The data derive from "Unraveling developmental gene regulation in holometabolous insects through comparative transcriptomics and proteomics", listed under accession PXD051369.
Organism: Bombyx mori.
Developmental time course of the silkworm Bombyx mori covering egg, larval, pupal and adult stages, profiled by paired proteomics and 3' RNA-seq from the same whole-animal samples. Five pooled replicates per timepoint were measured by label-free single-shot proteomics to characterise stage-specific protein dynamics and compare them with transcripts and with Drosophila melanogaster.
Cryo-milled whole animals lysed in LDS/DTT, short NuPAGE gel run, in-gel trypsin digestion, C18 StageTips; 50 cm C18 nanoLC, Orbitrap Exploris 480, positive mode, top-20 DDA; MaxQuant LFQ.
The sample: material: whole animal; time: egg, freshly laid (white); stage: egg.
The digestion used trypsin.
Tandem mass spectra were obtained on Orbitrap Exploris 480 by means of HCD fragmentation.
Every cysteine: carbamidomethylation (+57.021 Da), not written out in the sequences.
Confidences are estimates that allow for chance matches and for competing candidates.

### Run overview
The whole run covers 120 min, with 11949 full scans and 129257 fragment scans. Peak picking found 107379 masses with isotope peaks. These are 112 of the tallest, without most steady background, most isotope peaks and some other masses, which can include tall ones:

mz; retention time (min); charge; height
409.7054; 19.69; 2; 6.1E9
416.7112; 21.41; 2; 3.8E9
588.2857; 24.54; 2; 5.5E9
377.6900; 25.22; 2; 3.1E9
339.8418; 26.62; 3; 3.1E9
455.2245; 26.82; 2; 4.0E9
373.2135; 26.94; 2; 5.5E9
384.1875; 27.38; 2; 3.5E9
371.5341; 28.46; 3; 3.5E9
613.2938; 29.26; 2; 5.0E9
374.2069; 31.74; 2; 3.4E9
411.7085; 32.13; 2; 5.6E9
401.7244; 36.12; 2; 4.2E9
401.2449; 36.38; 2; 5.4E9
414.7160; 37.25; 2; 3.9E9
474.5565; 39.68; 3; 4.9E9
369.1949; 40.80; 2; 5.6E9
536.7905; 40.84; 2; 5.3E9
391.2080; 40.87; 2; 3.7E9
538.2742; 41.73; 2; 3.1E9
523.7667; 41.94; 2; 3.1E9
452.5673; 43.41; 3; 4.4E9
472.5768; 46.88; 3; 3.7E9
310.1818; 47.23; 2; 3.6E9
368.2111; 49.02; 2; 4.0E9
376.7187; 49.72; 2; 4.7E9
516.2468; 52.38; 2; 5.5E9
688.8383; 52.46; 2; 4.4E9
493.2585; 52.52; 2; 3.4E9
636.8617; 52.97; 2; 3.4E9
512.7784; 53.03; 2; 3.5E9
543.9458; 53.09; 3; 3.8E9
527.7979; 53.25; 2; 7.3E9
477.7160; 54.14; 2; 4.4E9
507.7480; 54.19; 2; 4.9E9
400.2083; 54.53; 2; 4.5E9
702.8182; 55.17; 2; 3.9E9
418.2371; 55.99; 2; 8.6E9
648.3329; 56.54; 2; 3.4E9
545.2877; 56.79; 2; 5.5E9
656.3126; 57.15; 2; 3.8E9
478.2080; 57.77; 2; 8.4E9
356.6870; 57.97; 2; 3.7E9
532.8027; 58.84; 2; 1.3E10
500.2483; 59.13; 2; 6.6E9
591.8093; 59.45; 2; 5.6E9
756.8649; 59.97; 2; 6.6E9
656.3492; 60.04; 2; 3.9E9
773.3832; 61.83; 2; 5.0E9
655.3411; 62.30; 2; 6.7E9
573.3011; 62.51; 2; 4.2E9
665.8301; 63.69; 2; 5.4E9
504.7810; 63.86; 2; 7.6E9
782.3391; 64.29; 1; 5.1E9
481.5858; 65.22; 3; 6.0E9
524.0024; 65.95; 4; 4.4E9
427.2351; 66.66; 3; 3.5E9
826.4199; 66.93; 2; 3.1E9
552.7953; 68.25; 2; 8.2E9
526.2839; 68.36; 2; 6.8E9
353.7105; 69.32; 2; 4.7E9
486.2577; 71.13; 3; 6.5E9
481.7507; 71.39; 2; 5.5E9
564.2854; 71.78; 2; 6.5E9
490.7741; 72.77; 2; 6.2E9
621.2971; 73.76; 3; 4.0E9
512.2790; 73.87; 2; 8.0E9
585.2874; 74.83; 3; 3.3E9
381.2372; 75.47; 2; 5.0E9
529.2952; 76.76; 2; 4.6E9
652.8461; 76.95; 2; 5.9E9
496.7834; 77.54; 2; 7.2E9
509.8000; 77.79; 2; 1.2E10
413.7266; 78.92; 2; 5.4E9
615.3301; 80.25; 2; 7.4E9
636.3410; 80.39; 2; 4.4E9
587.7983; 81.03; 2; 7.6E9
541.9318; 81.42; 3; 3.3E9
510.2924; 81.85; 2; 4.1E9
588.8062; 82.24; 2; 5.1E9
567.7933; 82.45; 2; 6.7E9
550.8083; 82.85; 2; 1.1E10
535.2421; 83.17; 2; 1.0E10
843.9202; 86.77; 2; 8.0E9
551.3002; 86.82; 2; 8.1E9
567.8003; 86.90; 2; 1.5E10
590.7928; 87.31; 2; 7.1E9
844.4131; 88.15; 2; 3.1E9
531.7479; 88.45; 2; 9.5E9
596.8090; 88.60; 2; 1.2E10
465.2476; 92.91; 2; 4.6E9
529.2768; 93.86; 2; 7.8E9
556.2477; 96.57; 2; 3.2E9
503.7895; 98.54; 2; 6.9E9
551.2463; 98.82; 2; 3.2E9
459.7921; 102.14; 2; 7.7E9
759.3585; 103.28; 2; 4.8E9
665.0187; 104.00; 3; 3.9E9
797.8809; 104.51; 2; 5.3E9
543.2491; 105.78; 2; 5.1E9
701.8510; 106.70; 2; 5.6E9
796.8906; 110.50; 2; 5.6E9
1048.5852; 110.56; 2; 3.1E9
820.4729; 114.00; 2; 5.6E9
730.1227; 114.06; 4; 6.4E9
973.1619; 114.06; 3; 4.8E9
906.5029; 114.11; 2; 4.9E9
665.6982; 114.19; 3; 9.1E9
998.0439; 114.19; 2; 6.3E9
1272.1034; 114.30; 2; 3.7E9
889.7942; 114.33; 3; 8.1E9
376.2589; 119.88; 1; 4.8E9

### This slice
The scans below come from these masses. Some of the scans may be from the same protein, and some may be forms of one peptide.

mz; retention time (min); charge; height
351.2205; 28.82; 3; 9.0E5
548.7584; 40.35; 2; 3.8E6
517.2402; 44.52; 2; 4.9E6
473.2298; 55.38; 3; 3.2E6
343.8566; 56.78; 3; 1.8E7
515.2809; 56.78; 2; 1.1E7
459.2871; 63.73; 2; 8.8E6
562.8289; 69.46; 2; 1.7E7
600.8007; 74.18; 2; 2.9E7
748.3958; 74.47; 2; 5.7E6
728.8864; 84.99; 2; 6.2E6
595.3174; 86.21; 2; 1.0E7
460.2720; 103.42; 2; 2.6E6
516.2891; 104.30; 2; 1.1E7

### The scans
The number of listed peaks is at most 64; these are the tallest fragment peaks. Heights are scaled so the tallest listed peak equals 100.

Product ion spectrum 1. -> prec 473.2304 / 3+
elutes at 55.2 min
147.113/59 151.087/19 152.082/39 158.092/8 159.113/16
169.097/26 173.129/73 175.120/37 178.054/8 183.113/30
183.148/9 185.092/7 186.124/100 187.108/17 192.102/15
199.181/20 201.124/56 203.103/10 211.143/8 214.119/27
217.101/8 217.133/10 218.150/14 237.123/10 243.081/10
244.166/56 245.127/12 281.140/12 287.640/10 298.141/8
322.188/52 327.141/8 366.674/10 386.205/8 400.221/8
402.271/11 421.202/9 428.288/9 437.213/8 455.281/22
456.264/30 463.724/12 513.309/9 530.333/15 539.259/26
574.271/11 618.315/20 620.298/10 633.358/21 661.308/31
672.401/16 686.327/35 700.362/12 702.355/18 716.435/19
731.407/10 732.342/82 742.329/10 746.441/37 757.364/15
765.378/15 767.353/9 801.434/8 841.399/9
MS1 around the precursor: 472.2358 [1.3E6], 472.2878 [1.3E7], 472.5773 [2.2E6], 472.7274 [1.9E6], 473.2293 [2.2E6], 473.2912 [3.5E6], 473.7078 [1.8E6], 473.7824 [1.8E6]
Plausible peptides: no peptide assigned

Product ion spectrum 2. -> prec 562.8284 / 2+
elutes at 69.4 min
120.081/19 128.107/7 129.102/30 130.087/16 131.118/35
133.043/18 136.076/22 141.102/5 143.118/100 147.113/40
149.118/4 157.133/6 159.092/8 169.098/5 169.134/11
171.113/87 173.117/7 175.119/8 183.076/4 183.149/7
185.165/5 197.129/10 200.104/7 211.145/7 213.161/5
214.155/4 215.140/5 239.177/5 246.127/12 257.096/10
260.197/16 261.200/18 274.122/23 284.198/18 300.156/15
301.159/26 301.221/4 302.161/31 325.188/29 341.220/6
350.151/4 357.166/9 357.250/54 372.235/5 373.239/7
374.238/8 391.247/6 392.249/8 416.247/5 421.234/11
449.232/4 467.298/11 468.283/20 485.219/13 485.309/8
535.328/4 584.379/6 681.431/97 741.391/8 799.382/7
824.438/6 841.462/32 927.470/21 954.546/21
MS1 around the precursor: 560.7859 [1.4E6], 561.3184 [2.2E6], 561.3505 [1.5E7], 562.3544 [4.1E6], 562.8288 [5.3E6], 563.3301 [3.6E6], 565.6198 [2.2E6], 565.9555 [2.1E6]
Plausible peptides:
  AVLCPVQPIK	99%
Protein: Ras-related protein Rac1 (A0A8R1WRD4)
Ion assignments: y1-H2O at 129.102; y1-NH3 at 130.087; immonium C(cam) at 133.043; a2 at 143.118; y1 at 147.113; internal PV-CO at 169.134; b2 at 171.113; internal PI-CO at 183.149; internal VL-CO at 185.165; internal PV at 197.129; internal PI at 211.145; internal VL at 213.161; internal LC-CO at 246.127; y2 at 260.197; internal LC at 274.122; b3 at 284.198; internal PVQ at 325.188; y6++ at 341.220; y3 at 357.250; y7++ at 421.234; y4-H2O at 467.298; y4-NH3 at 468.283; internal CPVQ at 485.219; y4 at 485.309; internal PVQPI at 535.328; y5 at 584.379; y6 at 681.431; y7-NH3 at 824.438; y7 at 841.462; y8 at 954.546

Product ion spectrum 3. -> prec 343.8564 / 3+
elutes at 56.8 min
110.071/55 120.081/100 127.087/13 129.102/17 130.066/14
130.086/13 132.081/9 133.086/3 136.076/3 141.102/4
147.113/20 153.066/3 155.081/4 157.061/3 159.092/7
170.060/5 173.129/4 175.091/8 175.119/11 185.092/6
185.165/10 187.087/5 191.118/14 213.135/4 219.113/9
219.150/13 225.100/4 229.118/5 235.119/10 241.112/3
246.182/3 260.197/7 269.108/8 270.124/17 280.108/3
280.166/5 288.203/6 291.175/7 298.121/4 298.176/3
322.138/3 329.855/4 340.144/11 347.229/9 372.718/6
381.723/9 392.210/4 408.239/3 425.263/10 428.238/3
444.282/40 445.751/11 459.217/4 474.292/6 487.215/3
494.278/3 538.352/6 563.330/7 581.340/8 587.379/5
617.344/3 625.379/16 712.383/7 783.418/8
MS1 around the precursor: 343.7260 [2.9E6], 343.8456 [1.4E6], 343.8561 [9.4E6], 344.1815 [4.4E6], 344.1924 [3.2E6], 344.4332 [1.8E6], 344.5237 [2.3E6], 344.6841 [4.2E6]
Plausible peptides:
  VFAMHPSLK	99%
Protein: Acidic leucine-rich nuclear phosphoprotein 32 family member A (A0A8R2G6X4)
Ion assignments: immonium H at 110.071; immonium F at 120.081; y1-H2O at 129.102; y1-NH3 at 130.086; y1 at 147.113; internal PS at 185.092; internal FA-CO at 191.118; internal FA at 219.113; a2 at 219.150; internal HP at 235.119; internal MH-CO at 241.112; y2 at 260.197; internal MH at 269.108; internal PSL-H2O at 280.166; y5++ at 291.175; internal PSL at 298.176; internal AMH at 340.144; y3 at 347.229; y7++ at 392.210; y4 at 444.282; internal FAMH at 487.215; y5-H2O at 563.330; y5 at 581.340; y6 at 712.383; y7 at 783.418

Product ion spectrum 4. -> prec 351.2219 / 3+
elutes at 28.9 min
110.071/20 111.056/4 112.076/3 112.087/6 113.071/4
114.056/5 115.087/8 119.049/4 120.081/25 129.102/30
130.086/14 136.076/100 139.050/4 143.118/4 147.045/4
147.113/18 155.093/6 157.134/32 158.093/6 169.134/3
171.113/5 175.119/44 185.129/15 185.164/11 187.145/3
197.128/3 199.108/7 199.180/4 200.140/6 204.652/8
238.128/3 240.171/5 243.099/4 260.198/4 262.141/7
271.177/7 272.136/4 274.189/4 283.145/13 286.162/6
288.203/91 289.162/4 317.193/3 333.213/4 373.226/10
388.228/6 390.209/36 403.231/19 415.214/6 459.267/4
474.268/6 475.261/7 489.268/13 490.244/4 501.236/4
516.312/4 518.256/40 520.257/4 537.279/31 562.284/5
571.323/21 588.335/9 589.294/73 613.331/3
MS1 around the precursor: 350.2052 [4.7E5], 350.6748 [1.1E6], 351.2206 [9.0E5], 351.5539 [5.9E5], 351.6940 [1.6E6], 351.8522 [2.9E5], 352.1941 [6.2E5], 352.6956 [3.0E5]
Plausible peptides: unidentified

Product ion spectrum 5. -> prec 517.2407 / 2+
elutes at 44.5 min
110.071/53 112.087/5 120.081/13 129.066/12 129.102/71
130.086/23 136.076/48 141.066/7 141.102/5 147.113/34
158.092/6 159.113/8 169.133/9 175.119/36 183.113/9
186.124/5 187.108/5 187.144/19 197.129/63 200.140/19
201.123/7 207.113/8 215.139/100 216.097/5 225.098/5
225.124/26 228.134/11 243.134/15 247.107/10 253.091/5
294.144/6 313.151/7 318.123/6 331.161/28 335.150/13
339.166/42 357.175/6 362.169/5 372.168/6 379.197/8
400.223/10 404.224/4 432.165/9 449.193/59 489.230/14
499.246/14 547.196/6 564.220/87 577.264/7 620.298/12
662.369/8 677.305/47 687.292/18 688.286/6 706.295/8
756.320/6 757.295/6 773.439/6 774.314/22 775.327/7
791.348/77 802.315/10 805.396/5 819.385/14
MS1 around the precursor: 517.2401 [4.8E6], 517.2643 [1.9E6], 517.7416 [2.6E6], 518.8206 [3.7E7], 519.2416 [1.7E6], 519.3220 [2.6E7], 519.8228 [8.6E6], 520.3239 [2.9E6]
Plausible peptides:
  ELNLDNCR	99%
Protein: Acidic leucine-rich nuclear phosphoprotein 32 family member A (A0A8R2G6X4)
Ion assignments: immonium R-NH3 at 112.087; y1-NH3 at 158.092; y1 at 175.119; internal LN-CO at 200.140; a2 at 215.139; b2-H2O at 225.124; internal LN at 228.134; b2 at 243.134; y2-NH3 at 318.123; y2 at 335.150; b3-H2O at 339.166; b3 at 357.175; y3-NH3 at 432.165; y3 at 449.193; y4-NH3 at 547.196; y4 at 564.220; y5 at 677.305; y6-NH3 at 774.314; y6 at 791.348

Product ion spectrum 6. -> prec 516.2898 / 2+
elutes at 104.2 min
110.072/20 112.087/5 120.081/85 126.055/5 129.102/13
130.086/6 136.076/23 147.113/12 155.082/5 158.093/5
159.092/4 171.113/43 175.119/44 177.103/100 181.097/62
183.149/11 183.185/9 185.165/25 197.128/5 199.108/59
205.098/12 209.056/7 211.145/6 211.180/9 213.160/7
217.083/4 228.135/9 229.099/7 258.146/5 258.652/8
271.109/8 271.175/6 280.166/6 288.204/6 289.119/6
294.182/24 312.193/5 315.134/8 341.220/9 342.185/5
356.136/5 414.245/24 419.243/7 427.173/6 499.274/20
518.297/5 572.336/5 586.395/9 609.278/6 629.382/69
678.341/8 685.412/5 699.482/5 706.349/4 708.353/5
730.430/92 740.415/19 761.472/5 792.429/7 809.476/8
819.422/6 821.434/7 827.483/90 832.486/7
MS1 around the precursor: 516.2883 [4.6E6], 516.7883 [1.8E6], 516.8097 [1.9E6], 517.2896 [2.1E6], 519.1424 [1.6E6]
Plausible peptides:
  GFPTLPMLR	98%
Protein: Acidic leucine-rich nuclear phosphoprotein 32 family member A (A0A8R2G6X4)
Ion assignments: immonium R-NH3 at 112.087; immonium F at 120.081; y1-NH3 at 158.093; internal PT-CO at 171.113; y1 at 175.119; a2 at 177.103; internal PT-H2O at 181.097; internal LP-CO at 183.149; internal PT at 199.108; b2 at 205.098; internal LP at 211.145; internal PM at 229.099; y4++ at 258.652; y2-NH3 at 271.175; y2 at 288.204; internal PTL-H2O at 294.182; internal PTL at 312.193; internal LPM at 342.185; y7++ at 414.245; y3 at 419.243; y4-NH3 at 499.274; y5 at 629.382; y6 at 730.430; y7-H2O at 809.476; y7 at 827.483

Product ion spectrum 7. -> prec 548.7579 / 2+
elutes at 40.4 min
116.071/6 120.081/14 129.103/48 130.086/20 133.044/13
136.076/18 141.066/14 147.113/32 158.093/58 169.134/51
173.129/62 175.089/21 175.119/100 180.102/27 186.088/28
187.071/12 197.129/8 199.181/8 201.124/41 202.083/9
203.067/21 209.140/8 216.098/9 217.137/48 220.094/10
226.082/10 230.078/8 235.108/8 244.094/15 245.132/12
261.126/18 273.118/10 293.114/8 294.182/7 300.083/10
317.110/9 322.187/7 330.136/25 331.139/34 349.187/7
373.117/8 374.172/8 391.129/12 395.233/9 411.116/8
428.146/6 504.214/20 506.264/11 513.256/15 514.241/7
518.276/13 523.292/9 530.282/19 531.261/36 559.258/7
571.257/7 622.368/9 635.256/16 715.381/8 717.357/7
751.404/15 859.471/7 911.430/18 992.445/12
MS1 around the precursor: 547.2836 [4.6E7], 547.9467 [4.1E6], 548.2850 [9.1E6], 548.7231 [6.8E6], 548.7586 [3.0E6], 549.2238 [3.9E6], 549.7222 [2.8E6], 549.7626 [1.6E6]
Plausible peptides:
  NACEVQTFK	99%
Protein: Uncharacterized protein (A0A8R2M8Z2)
Ion assignments: immonium F at 120.081; y1-H2O at 129.103; y1-NH3 at 130.086; immonium C(cam) at 133.044; y1 at 147.113; a2 at 158.093; b2 at 186.088; y2 at 294.182; y3 at 395.233; y4-NH3 at 506.264; y4 at 523.292; y5 at 622.368; y6 at 751.404; y7 at 911.430

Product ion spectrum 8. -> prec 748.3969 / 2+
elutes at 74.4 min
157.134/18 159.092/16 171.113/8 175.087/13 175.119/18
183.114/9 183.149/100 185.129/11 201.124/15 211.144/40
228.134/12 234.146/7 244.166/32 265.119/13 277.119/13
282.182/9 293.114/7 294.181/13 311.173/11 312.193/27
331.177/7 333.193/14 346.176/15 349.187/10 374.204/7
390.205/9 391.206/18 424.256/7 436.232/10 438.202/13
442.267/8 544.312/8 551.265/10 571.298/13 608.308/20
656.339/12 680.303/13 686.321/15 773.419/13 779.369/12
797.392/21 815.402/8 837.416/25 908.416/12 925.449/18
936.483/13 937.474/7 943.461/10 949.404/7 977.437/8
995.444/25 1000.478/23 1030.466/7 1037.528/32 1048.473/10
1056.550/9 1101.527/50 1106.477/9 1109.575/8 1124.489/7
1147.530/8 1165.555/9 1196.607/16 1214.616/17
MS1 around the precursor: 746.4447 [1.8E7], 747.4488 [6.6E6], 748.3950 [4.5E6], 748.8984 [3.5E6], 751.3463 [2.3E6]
Plausible peptides:
  LAPITYTQGLGM(ox)SK	99%
Protein: Ras-related protein Rac1 (A0A8R1WRD4)
Ion assignments: a2 at 157.134; b2 at 185.129; internal GLG at 228.134; y2 at 234.146; b3 at 282.182; internal PIT-H2O at 294.181; internal PIT at 312.193; y4-CH4SO at 374.204; y4 at 438.202; y6-CH4SO at 544.312; y10++ at 551.265; y6 at 608.308; y12++ at 656.339; y8-CH4SO at 773.419; y8 at 837.416; y9-CH4SO at 936.483; y9 at 1000.478; y10-CH4SO at 1037.528; y10 at 1101.527; y11-H2O at 1196.607; y11 at 1214.616

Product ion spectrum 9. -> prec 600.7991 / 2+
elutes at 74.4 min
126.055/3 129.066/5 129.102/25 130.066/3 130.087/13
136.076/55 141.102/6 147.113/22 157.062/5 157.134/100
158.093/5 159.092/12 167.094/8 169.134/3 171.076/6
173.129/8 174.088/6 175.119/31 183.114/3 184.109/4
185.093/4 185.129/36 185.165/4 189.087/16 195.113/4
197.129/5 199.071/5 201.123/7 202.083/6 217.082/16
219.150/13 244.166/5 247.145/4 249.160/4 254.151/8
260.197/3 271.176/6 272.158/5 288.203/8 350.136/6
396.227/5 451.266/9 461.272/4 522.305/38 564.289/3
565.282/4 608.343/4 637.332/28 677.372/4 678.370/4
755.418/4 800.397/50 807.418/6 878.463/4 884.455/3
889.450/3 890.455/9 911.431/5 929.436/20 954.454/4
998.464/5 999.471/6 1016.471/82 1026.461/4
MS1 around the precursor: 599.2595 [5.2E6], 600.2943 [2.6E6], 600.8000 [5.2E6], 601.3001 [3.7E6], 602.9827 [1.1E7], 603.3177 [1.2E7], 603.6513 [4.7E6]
Plausible peptides:
  ALSEYDAYLR	99%
Protein: Uncharacterized protein (A0A8R2ANR9)
Ion assignments: immonium Y at 136.076; a2 at 157.134; y1-NH3 at 158.093; internal LS-CO at 173.129; y1 at 175.119; internal LS-H2O at 183.114; b2 at 185.129; internal SE-CO at 189.087; internal SE-H2O at 199.071; internal LS at 201.123; internal SE at 217.082; a3 at 244.166; b3-H2O at 254.151; y2-NH3 at 271.176; b3 at 272.158; y2 at 288.203; internal YDA at 350.136; y3 at 451.266; y4 at 522.305; y9++ at 565.282; y5 at 637.332; y6 at 800.397; y7-H2O at 911.431; y7 at 929.436; y8-H2O at 998.464; y8 at 1016.471

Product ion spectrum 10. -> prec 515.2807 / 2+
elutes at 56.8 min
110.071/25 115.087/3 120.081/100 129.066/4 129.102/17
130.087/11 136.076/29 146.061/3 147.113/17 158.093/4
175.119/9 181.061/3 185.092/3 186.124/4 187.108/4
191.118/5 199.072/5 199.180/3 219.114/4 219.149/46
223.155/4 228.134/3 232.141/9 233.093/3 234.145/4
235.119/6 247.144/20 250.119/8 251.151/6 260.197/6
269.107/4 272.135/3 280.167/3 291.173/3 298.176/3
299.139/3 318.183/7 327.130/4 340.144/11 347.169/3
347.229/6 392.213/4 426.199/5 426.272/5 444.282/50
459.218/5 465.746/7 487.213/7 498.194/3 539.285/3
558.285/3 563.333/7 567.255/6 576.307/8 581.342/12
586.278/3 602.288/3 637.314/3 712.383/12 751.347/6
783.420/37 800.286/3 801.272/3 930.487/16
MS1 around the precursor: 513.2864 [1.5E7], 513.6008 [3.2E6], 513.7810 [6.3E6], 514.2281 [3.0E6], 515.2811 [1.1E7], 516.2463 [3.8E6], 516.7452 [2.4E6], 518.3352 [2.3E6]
Same neutral mass as scan 3, at another charge and at about the same time. Shared peaks include that scan's y2, y3, y4, y5, y5++, y6, y7 and y7++.
Plausible peptides:
  VFAMHPSLK	99%
Protein: Acidic leucine-rich nuclear phosphoprotein 32 family member A (A0A8R2G6X4)
Ion assignments: immonium H at 110.071; immonium F at 120.081; y1-H2O at 129.102; y1-NH3 at 130.087; y1 at 147.113; internal PS at 185.092; internal FA-CO at 191.118; internal FA at 219.114; a2 at 219.149; internal HP at 235.119; b2 at 247.144; y2 at 260.197; internal MH at 269.107; internal PSL-H2O at 280.167; y5++ at 291.173; internal PSL at 298.176; b3 at 318.183; internal AMH at 340.144; y3 at 347.229; y7++ at 392.213; y4-H2O at 426.272; y4 at 444.282; y8++ at 465.746; internal FAMH at 487.213; a5 at 558.285; y5-H2O at 563.333; y5 at 581.342; b5 at 586.278; y6 at 712.383; y7 at 783.420; y8 at 930.487

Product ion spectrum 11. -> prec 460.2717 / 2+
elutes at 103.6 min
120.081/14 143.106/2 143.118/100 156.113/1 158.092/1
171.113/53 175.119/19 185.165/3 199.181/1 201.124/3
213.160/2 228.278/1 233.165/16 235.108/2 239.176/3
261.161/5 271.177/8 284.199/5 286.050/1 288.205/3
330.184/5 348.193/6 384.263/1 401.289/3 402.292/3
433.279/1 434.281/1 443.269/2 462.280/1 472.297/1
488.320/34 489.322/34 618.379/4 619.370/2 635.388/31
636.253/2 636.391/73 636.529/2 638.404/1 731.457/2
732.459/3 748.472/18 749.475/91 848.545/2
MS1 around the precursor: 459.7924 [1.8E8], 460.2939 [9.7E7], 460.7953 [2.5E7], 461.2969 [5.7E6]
Plausible peptides: none found
Several fragments fit a peptide of similar m/z: AVLFSILR [z=2] - b2 at 171.113; y1 at 175.119; b3 at 284.199; y2 at 288.205; y3 at 401.289; y4 at 488.320; y5 at 635.388; y6 at 748.472

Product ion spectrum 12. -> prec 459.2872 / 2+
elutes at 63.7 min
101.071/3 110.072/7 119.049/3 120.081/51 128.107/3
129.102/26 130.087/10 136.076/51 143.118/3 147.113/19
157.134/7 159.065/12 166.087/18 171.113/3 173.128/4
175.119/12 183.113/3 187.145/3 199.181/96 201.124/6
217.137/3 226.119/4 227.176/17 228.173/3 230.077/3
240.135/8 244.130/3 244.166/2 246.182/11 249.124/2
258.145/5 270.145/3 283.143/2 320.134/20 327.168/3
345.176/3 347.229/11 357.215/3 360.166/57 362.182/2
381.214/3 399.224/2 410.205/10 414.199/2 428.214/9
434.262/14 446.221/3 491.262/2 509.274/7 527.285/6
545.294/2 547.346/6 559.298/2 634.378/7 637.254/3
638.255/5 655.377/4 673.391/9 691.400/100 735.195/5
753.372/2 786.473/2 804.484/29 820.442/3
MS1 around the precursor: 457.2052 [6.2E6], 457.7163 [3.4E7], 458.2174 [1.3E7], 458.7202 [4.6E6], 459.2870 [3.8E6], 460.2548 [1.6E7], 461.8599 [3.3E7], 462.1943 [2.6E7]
Plausible peptides:
  LLGSLSTVK	99%
Protein: Uncharacterized protein (A0A8R2M8Z2)
Ion assignments: y1-H2O at 129.102; y1-NH3 at 130.087; internal LG-CO at 143.118; y1 at 147.113; internal LG at 171.113; internal SL-CO at 173.128; internal SL-H2O at 183.113; a2 at 199.181; internal SL at 201.124; b2 at 227.176; y2-H2O at 228.173; internal LGS-H2O at 240.135; y2 at 246.182; internal LGS at 258.145; internal GSLS at 345.176; y3 at 347.229; y4 at 434.262; y5 at 547.346; y6 at 634.378; y7-H2O at 673.391; y7 at 691.400; y8-H2O at 786.473; y8 at 804.484

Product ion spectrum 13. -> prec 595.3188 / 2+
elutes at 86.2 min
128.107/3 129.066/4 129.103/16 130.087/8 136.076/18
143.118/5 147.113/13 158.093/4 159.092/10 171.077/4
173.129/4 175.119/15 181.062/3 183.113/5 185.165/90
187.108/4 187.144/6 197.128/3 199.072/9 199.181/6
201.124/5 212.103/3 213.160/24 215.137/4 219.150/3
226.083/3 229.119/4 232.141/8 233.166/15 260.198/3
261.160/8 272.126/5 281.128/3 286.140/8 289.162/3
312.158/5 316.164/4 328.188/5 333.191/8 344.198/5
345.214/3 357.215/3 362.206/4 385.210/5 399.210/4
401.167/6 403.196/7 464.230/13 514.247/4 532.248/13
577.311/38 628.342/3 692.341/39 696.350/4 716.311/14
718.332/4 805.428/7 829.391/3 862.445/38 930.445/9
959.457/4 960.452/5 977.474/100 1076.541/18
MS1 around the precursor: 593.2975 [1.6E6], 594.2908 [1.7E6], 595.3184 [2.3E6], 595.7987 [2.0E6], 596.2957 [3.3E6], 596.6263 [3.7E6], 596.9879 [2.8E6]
Plausible peptides:
  IVDGIDIMTGR	99%
Protein: Uncharacterized protein (A0A8R2M8Z2)
Ion assignments: y1-NH3 at 158.093; y1 at 175.119; a2 at 185.165; internal ID-CO at 201.124; b2 at 213.160; internal ID at 229.119; y2 at 232.141; internal VDG at 272.126; internal DGI at 286.140; y5++ at 289.162; y3-NH3 at 316.164; b3 at 328.188; y3 at 333.191; a4 at 357.215; b4 at 385.210; internal DGID at 401.167; y4 at 464.230; y5 at 577.311; y6 at 692.341; y7 at 805.428; y8 at 862.445; y9-H2O at 959.457; y9-NH3 at 960.452; y9 at 977.474; y10 at 1076.541

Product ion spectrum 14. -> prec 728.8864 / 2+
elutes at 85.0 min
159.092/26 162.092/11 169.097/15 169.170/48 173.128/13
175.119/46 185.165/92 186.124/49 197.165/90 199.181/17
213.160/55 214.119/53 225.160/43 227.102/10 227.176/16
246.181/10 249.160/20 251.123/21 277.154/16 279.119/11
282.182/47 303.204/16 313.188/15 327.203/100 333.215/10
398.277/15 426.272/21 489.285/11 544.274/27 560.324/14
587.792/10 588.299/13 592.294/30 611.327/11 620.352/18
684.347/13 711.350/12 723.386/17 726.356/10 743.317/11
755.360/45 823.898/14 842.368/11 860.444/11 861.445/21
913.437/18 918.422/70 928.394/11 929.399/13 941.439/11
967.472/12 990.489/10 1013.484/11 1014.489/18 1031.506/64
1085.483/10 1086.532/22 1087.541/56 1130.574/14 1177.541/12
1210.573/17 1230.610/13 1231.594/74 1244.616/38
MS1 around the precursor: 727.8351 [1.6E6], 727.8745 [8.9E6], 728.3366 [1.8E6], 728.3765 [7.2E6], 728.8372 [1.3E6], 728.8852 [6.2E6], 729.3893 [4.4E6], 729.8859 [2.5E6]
Plausible peptides:
  IVNVLYYGSDSVK	99%
Protein: Uncharacterized protein (A0A8R2M8Z2)
Ion assignments: a2 at 185.165; b2 at 213.160; y2 at 246.181; internal VNV at 313.188; b3 at 327.203; y3 at 333.215; a4 at 398.277; b4 at 426.272; y6 at 592.294; y7 at 755.360; y8 at 918.422; y9-NH3 at 1014.489; y9 at 1031.506; y10 at 1130.574; y11 at 1244.616

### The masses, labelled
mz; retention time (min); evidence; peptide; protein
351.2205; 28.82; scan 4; unassigned; -
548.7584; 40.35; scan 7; NACEVQTFK; Uncharacterized protein (A0A8R2M8Z2)
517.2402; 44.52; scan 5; ELNLDNCR; Acidic leucine-rich nuclear phosphoprotein 32 family member A (A0A8R2G6X4)
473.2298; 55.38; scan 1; unassigned; -
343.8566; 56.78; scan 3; VFAMHPSLK; Acidic leucine-rich nuclear phosphoprotein 32 family member A (A0A8R2G6X4)
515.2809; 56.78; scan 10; VFAMHPSLK; Acidic leucine-rich nuclear phosphoprotein 32 family member A (A0A8R2G6X4)
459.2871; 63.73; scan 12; LLGSLSTVK; Uncharacterized protein (A0A8R2M8Z2)
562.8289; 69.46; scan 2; AVLCPVQPIK; Ras-related protein Rac1 (A0A8R1WRD4)
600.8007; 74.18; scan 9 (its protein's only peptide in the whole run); ALSEYDAYLR; Uncharacterized protein (A0A8R2ANR9) (rests on one peptide)
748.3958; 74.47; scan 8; LAPITYTQGLGM(ox)SK; Ras-related protein Rac1 (A0A8R1WRD4)
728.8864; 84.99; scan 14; IVNVLYYGSDSVK; Uncharacterized protein (A0A8R2M8Z2)
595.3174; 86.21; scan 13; IVDGIDIMTGR; Uncharacterized protein (A0A8R2M8Z2)
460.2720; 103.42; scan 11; unassigned; -
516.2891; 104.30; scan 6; GFPTLPMLR; Acidic leucine-rich nuclear phosphoprotein 32 family member A (A0A8R2G6X4)

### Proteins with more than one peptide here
- Scans 2 and 8: 2 peptides of Ras-related protein Rac1 (A0A8R1WRD4). These scans cover residues 134-147 and 175-184 of its 193 residues.
- Scans 3, 5, 6 and 10: 3 peptides of Acidic leucine-rich nuclear phosphoprotein 32 family member A (A0A8R2G6X4). These scans cover residues 21-28, 57-65 and 132-140 of its 309 residues.
- Scans 7, 12, 13 and 14: 4 peptides of Uncharacterized protein (A0A8R2M8Z2). These scans cover residues 62-70, 107-119, 159-167 and 169-179 of its 189 residues.